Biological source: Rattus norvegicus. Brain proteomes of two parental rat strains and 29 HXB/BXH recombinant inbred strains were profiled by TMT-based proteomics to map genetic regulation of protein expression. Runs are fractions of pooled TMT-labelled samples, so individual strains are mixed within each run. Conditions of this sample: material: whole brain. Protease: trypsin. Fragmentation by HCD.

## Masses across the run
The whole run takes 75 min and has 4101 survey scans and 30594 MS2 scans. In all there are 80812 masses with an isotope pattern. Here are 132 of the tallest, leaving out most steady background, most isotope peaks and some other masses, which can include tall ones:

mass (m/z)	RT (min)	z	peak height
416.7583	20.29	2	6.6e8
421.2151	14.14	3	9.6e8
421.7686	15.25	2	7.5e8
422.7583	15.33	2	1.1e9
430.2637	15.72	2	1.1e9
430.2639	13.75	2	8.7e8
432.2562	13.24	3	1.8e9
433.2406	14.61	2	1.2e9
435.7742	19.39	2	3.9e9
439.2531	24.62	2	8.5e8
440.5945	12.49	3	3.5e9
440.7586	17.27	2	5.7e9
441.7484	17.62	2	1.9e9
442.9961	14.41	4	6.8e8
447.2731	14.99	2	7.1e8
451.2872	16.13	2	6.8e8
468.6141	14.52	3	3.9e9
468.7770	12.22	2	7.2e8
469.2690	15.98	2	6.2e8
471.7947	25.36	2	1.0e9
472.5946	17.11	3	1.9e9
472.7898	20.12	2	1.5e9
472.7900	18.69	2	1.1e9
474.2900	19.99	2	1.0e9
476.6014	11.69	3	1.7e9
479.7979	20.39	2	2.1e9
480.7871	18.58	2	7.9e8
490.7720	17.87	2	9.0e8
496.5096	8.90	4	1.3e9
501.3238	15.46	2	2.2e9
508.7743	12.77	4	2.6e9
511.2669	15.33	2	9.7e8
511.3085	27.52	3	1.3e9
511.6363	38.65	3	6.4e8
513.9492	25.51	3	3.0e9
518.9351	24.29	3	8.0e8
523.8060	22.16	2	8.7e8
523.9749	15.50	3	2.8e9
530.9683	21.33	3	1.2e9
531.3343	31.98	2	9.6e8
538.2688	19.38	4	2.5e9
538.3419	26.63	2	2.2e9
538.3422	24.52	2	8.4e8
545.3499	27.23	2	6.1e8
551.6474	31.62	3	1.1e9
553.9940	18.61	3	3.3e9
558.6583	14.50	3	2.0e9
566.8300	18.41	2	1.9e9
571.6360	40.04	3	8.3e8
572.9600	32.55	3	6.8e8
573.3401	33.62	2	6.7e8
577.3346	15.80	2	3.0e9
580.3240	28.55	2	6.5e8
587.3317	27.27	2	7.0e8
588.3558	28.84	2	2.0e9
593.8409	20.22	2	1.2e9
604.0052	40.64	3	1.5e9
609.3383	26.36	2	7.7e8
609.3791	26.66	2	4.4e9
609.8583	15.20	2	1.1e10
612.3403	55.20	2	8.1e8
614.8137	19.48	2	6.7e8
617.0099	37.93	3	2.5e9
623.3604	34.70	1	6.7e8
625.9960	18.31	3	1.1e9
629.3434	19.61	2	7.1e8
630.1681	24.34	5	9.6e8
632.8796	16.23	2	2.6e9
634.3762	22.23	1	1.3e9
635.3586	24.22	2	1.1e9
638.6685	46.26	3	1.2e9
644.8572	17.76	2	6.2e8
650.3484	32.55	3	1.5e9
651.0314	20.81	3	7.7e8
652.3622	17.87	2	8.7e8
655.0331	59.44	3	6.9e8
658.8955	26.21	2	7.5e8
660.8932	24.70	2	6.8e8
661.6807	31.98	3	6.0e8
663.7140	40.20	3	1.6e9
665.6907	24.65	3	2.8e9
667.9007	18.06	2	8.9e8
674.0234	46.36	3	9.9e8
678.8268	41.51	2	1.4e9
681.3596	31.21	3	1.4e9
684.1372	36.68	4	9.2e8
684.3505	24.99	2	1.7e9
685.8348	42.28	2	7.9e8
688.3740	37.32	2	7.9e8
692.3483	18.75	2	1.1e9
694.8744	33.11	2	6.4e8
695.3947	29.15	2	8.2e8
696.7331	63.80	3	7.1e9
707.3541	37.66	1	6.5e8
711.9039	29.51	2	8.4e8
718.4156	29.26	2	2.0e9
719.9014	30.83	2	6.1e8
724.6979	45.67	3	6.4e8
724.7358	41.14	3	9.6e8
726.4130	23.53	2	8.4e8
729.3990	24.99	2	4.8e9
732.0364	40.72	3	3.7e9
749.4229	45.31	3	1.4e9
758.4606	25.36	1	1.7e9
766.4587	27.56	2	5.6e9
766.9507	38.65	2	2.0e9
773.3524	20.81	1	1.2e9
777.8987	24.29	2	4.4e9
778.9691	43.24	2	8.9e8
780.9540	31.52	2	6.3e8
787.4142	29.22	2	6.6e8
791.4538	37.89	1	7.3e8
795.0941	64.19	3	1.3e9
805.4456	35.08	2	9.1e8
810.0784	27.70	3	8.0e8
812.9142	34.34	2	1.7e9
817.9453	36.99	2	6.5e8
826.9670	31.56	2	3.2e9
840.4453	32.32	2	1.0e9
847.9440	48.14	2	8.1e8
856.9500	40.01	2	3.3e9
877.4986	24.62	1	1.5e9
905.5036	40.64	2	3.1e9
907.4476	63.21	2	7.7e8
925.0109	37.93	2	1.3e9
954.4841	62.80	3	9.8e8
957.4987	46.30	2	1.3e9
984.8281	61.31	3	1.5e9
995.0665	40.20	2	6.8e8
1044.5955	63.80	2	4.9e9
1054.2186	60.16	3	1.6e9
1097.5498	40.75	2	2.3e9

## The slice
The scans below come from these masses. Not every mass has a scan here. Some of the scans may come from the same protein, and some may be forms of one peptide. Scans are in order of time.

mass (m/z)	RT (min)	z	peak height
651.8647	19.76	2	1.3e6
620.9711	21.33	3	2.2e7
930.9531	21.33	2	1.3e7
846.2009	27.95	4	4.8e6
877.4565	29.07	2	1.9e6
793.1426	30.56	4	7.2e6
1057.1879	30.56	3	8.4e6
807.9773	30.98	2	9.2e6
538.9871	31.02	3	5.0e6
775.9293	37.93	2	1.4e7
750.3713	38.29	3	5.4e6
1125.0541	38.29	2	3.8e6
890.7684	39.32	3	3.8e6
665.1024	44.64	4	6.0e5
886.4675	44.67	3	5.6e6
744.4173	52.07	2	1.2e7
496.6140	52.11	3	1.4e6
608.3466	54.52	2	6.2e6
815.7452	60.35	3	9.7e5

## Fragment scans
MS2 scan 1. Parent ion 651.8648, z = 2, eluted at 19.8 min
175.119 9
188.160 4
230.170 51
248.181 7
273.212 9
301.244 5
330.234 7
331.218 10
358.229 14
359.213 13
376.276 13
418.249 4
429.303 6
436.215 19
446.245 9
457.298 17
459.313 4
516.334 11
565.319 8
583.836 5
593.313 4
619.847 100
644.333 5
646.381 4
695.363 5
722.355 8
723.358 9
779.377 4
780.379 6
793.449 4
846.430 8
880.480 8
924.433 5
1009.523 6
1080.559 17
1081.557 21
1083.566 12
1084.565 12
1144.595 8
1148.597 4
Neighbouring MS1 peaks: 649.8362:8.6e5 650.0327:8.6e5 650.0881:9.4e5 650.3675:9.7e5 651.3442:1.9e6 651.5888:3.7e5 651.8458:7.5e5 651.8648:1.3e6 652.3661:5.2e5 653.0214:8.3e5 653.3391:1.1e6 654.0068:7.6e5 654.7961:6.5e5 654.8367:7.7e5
Rank 1: (tmt)-GAVPVVDSSSR - fairly high, 90%
Source protein: Ral GTPase activating protein catalytic subunit alpha 1 (Ralgapa1, A0A8I6GE30)
Ions assigned:
175.119 9 y1
188.160 4 unknown
230.170 51 intact tag
248.181 7 unknown
273.212 9 unknown
301.244 5 unknown
330.234 7 a2
331.218 10 unknown
358.229 14 b2
359.213 13 unknown
376.276 13 unknown
418.249 4 unknown
429.303 6 a3
436.215 19 y4
446.245 9 unknown
457.298 17 b3
459.313 4 unknown
516.334 11 unknown
565.319 8 unknown
583.836 5 unknown
593.313 4 unknown
619.847 100 unknown
644.333 5 unknown
646.381 4 unknown
695.363 5 unknown
722.355 8 unknown
723.358 9 unknown
779.377 4 unknown
780.379 6 unknown
793.449 4 unknown
846.430 8 y8
880.480 8 unknown
924.433 5 unknown
1009.523 6 unknown
1080.559 17 unknown
1081.557 21 unknown
1083.566 12 unknown
1084.565 12 unknown
1144.595 8 unknown
1148.597 4 unknown

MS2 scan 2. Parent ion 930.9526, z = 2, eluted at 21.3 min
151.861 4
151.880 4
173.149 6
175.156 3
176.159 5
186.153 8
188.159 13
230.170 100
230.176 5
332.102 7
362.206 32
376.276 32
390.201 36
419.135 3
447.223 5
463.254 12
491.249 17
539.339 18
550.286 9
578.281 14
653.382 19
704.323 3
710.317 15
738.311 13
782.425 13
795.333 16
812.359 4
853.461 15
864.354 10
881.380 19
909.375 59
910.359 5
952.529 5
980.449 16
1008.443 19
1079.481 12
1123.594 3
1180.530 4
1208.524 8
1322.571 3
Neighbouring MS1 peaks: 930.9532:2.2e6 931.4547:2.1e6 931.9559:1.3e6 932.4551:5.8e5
Rank 1: (tmt)-C(cam)TSC(cam)GNVAENYK(tmt) - high, 99%
Source protein: NAD-dependent protein deacylase sirtuin-5, mitochondrial (Sirt5, Q68FX9)
Ions assigned:
151.861 4 unknown
151.880 4 unknown
173.149 6 unknown
175.156 3 unknown
176.159 5 unknown
186.153 8 unknown
188.159 13 unknown
230.170 100 intact tag
230.176 5 unknown
332.102 7 internal-C(cam)GN
362.206 32 a1
376.276 32 y1
390.201 36 b1
419.135 3 internal-SC(cam)GN
447.223 5 unknown
463.254 12 a2
491.249 17 b2
539.339 18 y2
550.286 9 a3
578.281 14 b3
653.382 19 y3
704.323 3 unknown
710.317 15 a4
738.311 13 b4
782.425 13 y4
795.333 16 b5
812.359 4 unknown
853.461 15 y5
864.354 10 unknown
881.380 19 a6
909.375 59 b6
910.359 5 unknown
952.529 5 y6
980.449 16 a7
1008.443 19 b7
1079.481 12 b8
1123.594 3 y8
1180.530 4 a9
1208.524 8 b9
1322.571 3 b10

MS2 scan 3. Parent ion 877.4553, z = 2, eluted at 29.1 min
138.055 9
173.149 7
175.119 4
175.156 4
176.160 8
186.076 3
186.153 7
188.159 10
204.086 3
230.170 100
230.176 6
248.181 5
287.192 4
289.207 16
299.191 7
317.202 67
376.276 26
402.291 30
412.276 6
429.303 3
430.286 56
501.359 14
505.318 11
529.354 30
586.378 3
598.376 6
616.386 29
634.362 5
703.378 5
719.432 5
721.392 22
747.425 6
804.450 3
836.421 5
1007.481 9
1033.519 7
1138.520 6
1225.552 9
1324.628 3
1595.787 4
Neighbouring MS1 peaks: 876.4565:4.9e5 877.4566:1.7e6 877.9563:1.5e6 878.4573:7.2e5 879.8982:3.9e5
Rank 1: (tmt)-SLVSMGNDSEEK(tmt) - high, 99%
Source protein: Zinc finger ZZ-type and EF-hand domain containing 1 (Zzef1, D3ZG78)
Ions assigned:
138.055 9 unknown
173.149 7 unknown
175.119 4 unknown
175.156 4 unknown
176.160 8 unknown
186.076 3 unknown
186.153 7 unknown
188.159 10 unknown
204.086 3 unknown
230.170 100 intact tag
230.176 6 unknown
248.181 5 unknown
287.192 4 unknown
289.207 16 a1
299.191 7 unknown
317.202 67 b1
376.276 26 y1
402.291 30 a2
412.276 6 b2-H2O
429.303 3 unknown
430.286 56 b2
501.359 14 a3
505.318 11 y2
529.354 30 b3
586.378 3 unknown
598.376 6 b4-H2O
616.386 29 b4
634.362 5 y3
703.378 5 y4-H2O
719.432 5 a5
721.392 22 y4
747.425 6 b5
804.450 3 b6
836.421 5 y5
1007.481 9 y7
1033.519 7 b8
1138.520 6 y8
1225.552 9 y9
1324.628 3 y10
1595.787 4 unknown

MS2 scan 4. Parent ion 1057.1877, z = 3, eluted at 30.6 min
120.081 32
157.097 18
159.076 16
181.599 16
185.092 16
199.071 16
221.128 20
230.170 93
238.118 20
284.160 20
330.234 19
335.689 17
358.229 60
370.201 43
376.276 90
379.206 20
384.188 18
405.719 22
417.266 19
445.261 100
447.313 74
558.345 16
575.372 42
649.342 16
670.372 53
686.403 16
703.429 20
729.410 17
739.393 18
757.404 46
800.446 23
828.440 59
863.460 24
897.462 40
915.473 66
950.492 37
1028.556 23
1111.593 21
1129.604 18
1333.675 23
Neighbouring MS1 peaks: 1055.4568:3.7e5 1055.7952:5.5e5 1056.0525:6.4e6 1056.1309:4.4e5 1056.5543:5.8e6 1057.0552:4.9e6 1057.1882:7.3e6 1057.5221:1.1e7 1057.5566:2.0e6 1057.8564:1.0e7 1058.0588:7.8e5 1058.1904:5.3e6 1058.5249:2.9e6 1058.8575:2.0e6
Rank 1: (tmt)-QSPQSASLTFGEGTESPSAQSC(cam)QQAK(tmt) - high, 99%
Source protein: FERM, ARHGEF and pleckstrin domain-containing protein 1 (Farp1, F1LYQ8)
Ions assigned:
120.081 32 Imm-F
157.097 18 internal-SP-CO
159.076 16 internal-SA
181.599 16 unknown
185.092 16 internal-SP
199.071 16 unknown
221.128 20 unknown
230.170 93 intact tag
238.118 20 unknown
284.160 20 unknown
330.234 19 a1
335.689 17 unknown
358.229 60 b1
370.201 43 unknown
376.276 90 y1
379.206 20 unknown
384.188 18 internal-PQSA
405.719 22 unknown
417.266 19 a2
445.261 100 b2
447.313 74 y2
558.345 16 y3-NH3
575.372 42 y3
649.342 16 unknown
670.372 53 b4
686.403 16 y4-NH3
703.429 20 y4
729.410 17 a5
739.393 18 b5-H2O
757.404 46 b5
800.446 23 a6
828.440 59 b6
863.460 24 y5
897.462 40 b7-H2O
915.473 66 b7
950.492 37 y6
1028.556 23 b8
1111.593 21 b9-H2O
1129.604 18 b9
1333.675 23 unknown

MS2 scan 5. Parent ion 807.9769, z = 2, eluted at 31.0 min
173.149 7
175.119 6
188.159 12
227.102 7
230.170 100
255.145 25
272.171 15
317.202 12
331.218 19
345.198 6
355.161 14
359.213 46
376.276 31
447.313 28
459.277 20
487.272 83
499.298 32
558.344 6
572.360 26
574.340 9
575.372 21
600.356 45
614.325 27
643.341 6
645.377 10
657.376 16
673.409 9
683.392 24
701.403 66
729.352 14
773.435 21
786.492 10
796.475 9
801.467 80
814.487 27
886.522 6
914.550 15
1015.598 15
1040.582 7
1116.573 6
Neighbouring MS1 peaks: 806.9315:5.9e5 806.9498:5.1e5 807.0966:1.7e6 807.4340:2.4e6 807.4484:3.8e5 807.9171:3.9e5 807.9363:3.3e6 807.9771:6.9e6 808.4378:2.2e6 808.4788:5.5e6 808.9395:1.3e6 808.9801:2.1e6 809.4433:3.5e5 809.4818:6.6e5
Rank 1: (tmt)-EQITLPEQAK(tmt) - high, 99%
Source protein: UBX domain-containing protein 7 (Ubxn7, A6IRS3)
Ions assigned:
173.149 7 unknown
175.119 6 unknown
188.159 12 unknown
227.102 7 internal-PE
230.170 100 intact tag
255.145 25 unknown
272.171 15 unknown
317.202 12 unknown
331.218 19 a1
345.198 6 unknown
355.161 14 internal-PEQ
359.213 46 b1
376.276 31 y1
447.313 28 y2
459.277 20 a2
487.272 83 b2
499.298 32 y7-H2O^2
558.344 6 y3-NH3
572.360 26 a3
574.340 9 unknown
575.372 21 y3
600.356 45 b3
614.325 27 unknown
643.341 6 unknown
645.377 10 unknown
657.376 16 unknown
673.409 9 a4
683.392 24 b4-H2O
701.403 66 b4
729.352 14 unknown
773.435 21 unknown
786.492 10 a5
796.475 9 b5-H2O
801.467 80 y5
814.487 27 b5
886.522 6 unknown
914.550 15 y6
1015.598 15 y7
1040.582 7 b7
1116.573 6 unknown

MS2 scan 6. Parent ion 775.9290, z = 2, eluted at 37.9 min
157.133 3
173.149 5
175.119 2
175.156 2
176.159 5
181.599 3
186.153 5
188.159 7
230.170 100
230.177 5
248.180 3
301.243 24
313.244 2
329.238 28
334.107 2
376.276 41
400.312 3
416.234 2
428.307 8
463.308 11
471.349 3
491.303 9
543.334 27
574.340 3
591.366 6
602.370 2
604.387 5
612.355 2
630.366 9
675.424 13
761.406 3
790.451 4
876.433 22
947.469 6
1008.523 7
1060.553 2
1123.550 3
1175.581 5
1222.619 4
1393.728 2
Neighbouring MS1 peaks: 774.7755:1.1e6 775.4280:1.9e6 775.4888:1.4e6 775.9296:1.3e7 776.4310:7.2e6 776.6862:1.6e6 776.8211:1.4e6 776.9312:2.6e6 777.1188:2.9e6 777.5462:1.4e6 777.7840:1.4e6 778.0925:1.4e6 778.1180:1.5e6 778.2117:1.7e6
Rank 1: (tmt)-VVDSMDALDK(tmt) - high, 99%
Source protein: Large ribosomal subunit protein uL29m (Mrpl47, F7EW23)
Ions assigned:
157.133 3 unknown
173.149 5 unknown
175.119 2 unknown
175.156 2 unknown
176.159 5 unknown
181.599 3 unknown
186.153 5 unknown
188.159 7 unknown
230.170 100 intact tag
230.177 5 unknown
248.180 3 unknown
301.243 24 a1
313.244 2 unknown
329.238 28 b1
334.107 2 internal-DSM
376.276 41 y1
400.312 3 a2
416.234 2 unknown
428.307 8 b2
463.308 11 unknown
471.349 3 unknown
491.303 9 y2
543.334 27 b3
574.340 3 unknown
591.366 6 unknown
602.370 2 a4
604.387 5 y3
612.355 2 b4-H2O
630.366 9 b4
675.424 13 y4
761.406 3 b5
790.451 4 y5
876.433 22 b6
947.469 6 b7
1008.523 7 y7
1060.553 2 b8
1123.550 3 y8
1175.581 5 b9
1222.619 4 y9
1393.728 2 unknown

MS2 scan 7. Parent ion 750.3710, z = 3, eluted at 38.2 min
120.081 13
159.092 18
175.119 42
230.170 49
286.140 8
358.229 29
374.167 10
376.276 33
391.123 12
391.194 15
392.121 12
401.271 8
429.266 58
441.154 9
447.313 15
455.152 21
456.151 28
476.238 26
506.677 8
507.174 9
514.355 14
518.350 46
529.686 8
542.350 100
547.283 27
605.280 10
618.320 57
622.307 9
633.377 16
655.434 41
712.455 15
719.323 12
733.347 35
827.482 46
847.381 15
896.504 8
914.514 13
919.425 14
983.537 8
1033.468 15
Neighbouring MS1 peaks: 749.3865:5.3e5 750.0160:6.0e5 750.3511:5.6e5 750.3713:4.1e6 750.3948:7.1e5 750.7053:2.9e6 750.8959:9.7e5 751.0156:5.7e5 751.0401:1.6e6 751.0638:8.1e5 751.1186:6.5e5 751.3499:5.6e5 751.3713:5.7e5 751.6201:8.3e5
Rank 1: (tmt)-QALLGDSSSQNWDAGVTDR - high, 99%
Source protein: Syntaxin-6 (Stx6, Q63635)
Ions assigned:
120.081 13 unknown
159.092 18 Imm-W
175.119 42 y1
230.170 49 intact tag
286.140 8 internal-LGD
358.229 29 b1
374.167 10 y3-NH3
376.276 33 unknown
391.123 12 unknown
391.194 15 y3
392.121 12 unknown
401.271 8 a2
429.266 58 b2
441.154 9 unknown
447.313 15 unknown
455.152 21 unknown
456.151 28 unknown
476.238 26 unknown
506.677 8 unknown
507.174 9 unknown
514.355 14 a3
518.350 46 unknown
529.686 8 unknown
542.350 100 b3
547.283 27 y5
605.280 10 unknown
618.320 57 y6
622.307 9 unknown
633.377 16 unknown
655.434 41 b4
712.455 15 b5
719.323 12 unknown
733.347 35 y7
827.482 46 b6
847.381 15 unknown
896.504 8 b7-H2O
914.514 13 b7
919.425 14 y8
983.537 8 b8-H2O
1033.468 15 y9

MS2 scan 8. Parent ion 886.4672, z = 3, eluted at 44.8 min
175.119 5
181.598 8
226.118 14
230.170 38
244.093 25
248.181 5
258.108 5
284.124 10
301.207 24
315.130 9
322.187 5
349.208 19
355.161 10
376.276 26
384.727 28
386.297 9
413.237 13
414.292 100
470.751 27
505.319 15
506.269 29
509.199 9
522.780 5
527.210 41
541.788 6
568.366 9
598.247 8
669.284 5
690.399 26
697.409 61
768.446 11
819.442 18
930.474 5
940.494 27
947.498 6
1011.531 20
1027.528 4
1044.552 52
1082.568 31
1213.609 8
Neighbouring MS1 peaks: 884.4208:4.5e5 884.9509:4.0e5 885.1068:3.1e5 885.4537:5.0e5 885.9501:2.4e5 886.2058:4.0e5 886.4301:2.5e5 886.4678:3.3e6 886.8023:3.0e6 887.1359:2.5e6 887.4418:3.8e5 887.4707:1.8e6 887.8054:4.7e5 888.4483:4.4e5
Rank 1: (tmt)-AIPGEAGDAAMLSSLPQEGQEK(tmt) - high, 99%
Source protein: Regulator of microtubule dynamics protein 3 (Rmdn3, Q66H15)
Ions assigned:
175.119 5 unknown
181.598 8 unknown
226.118 14 internal-PQ
230.170 38 intact tag
244.093 25 internal-AGD
248.181 5 unknown
258.108 5 internal-QE
284.124 10 internal-PGE
301.207 24 b1
315.130 9 internal-QEG
322.187 5 unknown
349.208 19 unknown
355.161 10 internal-PQE
376.276 26 y1
384.727 28 unknown
386.297 9 a2
413.237 13 unknown
414.292 100 b2
470.751 27 unknown
505.319 15 y2
506.269 29 unknown
509.199 9 unknown
522.780 5 y7^2
527.210 41 internal-PGEAGD
541.788 6 unknown
568.366 9 b4
598.247 8 unknown
669.284 5 internal-PQEGQE
690.399 26 y4
697.409 61 b5
768.446 11 b6
819.442 18 y5
930.474 5 y6-NH3
940.494 27 b8
947.498 6 y6
1011.531 20 b9
1027.528 4 y7-NH3
1044.552 52 y7
1082.568 31 b10
1213.609 8 b11

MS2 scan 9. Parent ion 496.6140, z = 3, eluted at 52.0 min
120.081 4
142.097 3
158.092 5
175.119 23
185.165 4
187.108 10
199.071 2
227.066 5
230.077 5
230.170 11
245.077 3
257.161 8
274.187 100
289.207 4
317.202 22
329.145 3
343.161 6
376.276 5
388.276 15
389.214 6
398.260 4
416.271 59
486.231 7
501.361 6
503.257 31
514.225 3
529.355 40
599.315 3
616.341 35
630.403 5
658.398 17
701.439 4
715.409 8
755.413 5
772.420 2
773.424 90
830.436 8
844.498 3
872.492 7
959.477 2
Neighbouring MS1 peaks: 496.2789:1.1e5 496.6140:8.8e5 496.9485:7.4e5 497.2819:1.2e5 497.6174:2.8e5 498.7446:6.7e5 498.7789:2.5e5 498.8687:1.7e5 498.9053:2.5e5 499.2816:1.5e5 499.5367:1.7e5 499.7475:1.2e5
Rank 1: (tmt)-SVIEDVINDVR - high, 99%
Source protein: Transcription initiation factor IIA subunit 1 (Gtf2a1, O08949)
Ions assigned:
120.081 4 unknown
142.097 3 unknown
158.092 5 y1-NH3
175.119 23 y1
185.165 4 unknown
187.108 10 unknown
199.071 2 unknown
227.066 5 internal-ED-H2O
230.077 5 internal-ND
230.170 11 intact tag
245.077 3 internal-ED
257.161 8 y2-NH3
274.187 100 y2
289.207 4 a1
317.202 22 b1
329.145 3 internal-NDV
343.161 6 internal-IND
376.276 5 unknown
388.276 15 a2
389.214 6 y3
398.260 4 b2-H2O
416.271 59 b2
486.231 7 y4-NH3
501.361 6 a3
503.257 31 y4
514.225 3 unknown
529.355 40 b3
599.315 3 y5-NH3
616.341 35 y5
630.403 5 a4
658.398 17 b4
701.439 4 unknown
715.409 8 y6
755.413 5 b5-H2O
772.420 2 unknown
773.424 90 b5
830.436 8 y7
844.498 3 a6
872.492 7 b6
959.477 2 y8

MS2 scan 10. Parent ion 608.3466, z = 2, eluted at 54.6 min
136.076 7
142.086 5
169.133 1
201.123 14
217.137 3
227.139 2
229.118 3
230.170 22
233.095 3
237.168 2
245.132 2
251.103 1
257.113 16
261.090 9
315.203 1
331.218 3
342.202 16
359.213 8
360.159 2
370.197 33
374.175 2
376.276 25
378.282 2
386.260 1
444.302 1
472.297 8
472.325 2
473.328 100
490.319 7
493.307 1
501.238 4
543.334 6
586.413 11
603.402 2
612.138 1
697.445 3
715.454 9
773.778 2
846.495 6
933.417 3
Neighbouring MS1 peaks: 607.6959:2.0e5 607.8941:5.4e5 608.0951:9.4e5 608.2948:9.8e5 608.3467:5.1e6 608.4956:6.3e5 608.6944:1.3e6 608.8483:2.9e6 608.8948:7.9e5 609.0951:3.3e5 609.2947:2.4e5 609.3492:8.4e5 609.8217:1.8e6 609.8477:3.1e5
Rank 1: (ac)-VDIMELPK(tmt) - high, 99%
Source protein: Replication protein A 14 kDa subunit (Rpa3, A6IDX0)
Ions assigned:
136.076 7 unknown
142.086 5 b1
169.133 1 unknown
201.123 14 unknown
217.137 3 internal-IM-CO
227.139 2 unknown
229.118 3 a2
230.170 22 intact tag
233.095 3 internal-ME-CO
237.168 2 unknown
245.132 2 internal-IM
251.103 1 unknown
257.113 16 b2
261.090 9 internal-ME
315.203 1 unknown
331.218 3 unknown
342.202 16 a3
359.213 8 unknown
360.159 2 internal-DIM
370.197 33 b3
374.175 2 internal-IME
376.276 25 y1
378.282 2 unknown
386.260 1 unknown
444.302 1 unknown
472.297 8 unknown
472.325 2 unknown
473.328 100 y2
490.319 7 unknown
493.307 1 unknown
501.238 4 b4
543.334 6 unknown
586.413 11 y3
603.402 2 unknown
612.138 1 unknown
697.445 3 y4-H2O
715.454 9 y4
773.778 2 unknown
846.495 6 y5
933.417 3 unknown

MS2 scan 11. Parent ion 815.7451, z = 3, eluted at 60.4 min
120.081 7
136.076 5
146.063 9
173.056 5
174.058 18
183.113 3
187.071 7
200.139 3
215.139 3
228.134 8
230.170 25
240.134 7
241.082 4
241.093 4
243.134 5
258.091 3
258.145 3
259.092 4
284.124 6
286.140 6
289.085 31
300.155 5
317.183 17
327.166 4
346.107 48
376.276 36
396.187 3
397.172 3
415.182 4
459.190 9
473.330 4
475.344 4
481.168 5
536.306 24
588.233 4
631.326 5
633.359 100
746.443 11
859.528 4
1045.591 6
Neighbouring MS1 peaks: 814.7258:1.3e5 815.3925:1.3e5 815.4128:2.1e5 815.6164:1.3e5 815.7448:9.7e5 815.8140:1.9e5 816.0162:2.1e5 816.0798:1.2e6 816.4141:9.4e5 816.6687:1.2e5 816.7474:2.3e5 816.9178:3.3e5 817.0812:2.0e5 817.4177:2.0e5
Rank 1: (ac)-MDGLEENGSVVQVGELLPC(cam)K(tmt) - high, 99%
Source protein: Zinc finger C2HC domain-containing protein 1A (Zc2hc1a, A0A8I6GA23)
Ions assigned:
120.081 7 unknown
136.076 5 unknown
146.063 9 a1
173.056 5 internal-DG
174.058 18 b1
183.113 3 unknown
187.071 7 internal-GE
200.139 3 internal-VQ-CO
215.139 3 internal-LE-CO
228.134 8 internal-VQ
230.170 25 intact tag
240.134 7 unknown
241.082 4 internal-EE-H2O
241.093 4 unknown
243.134 5 internal-LE
258.091 3 internal-PC(cam)
258.145 3 unknown
259.092 4 internal-EE
284.124 6 unknown
286.140 6 internal-DGL
289.085 31 b2
300.155 5 internal-GLE
317.183 17 y3^2
327.166 4 unknown
346.107 48 b3
376.276 36 y1
396.187 3 unknown
397.172 3 unknown
415.182 4 internal-DGLE
459.190 9 b4
473.330 4 unknown
475.344 4 unknown
481.168 5 unknown
536.306 24 y2
588.233 4 b5
631.326 5 unknown
633.359 100 y3
746.443 11 y4
859.528 4 y5
1045.591 6 y7

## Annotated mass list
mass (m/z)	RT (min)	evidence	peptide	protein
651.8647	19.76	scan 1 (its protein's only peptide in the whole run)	(tmt)-GAVPVVDSSSR	Ralgapa1 (rests on one peptide)
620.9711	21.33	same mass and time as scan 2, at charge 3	(tmt)-C(cam)TSC(cam)GNVAENYK(tmt)	Sirt5
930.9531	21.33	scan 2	(tmt)-C(cam)TSC(cam)GNVAENYK(tmt)	Sirt5
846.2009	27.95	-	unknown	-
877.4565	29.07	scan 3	(tmt)-SLVSMGNDSEEK(tmt)	Zzef1
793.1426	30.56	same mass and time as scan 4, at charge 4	(tmt)-QSPQSASLTFGEGTESPSAQSC(cam)QQAK(tmt)	Farp1
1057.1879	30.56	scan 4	(tmt)-QSPQSASLTFGEGTESPSAQSC(cam)QQAK(tmt)	Farp1
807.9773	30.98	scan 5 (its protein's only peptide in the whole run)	(tmt)-EQITLPEQAK(tmt)	Ubxn7 (rests on one peptide)
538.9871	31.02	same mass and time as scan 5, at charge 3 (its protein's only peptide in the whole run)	(tmt)-EQITLPEQAK(tmt)	Ubxn7 (rests on one peptide)
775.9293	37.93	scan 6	(tmt)-VVDSMDALDK(tmt)	Mrpl47
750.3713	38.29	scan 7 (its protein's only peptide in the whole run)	(tmt)-QALLGDSSSQNWDAGVTDR	Stx6 (rests on one peptide)
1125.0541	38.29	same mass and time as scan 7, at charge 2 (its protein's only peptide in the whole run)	(tmt)-QALLGDSSSQNWDAGVTDR	Stx6 (rests on one peptide)
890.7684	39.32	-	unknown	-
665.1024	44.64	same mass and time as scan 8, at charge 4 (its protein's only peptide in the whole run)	(tmt)-AIPGEAGDAAMLSSLPQEGQEK(tmt)	Rmdn3 (rests on one peptide)
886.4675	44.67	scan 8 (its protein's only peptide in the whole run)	(tmt)-AIPGEAGDAAMLSSLPQEGQEK(tmt)	Rmdn3 (rests on one peptide)
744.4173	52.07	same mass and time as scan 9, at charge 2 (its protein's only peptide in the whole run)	(tmt)-SVIEDVINDVR	Gtf2a1 (rests on one peptide)
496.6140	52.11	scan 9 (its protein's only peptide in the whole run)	(tmt)-SVIEDVINDVR	Gtf2a1 (rests on one peptide)
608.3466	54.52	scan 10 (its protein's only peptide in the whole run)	(ac)-VDIMELPK(tmt)	Rpa3 (rests on one peptide)
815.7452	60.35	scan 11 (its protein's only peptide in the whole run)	(ac)-MDGLEENGSVVQVGELLPC(cam)K(tmt)	Zc2hc1a (rests on one peptide)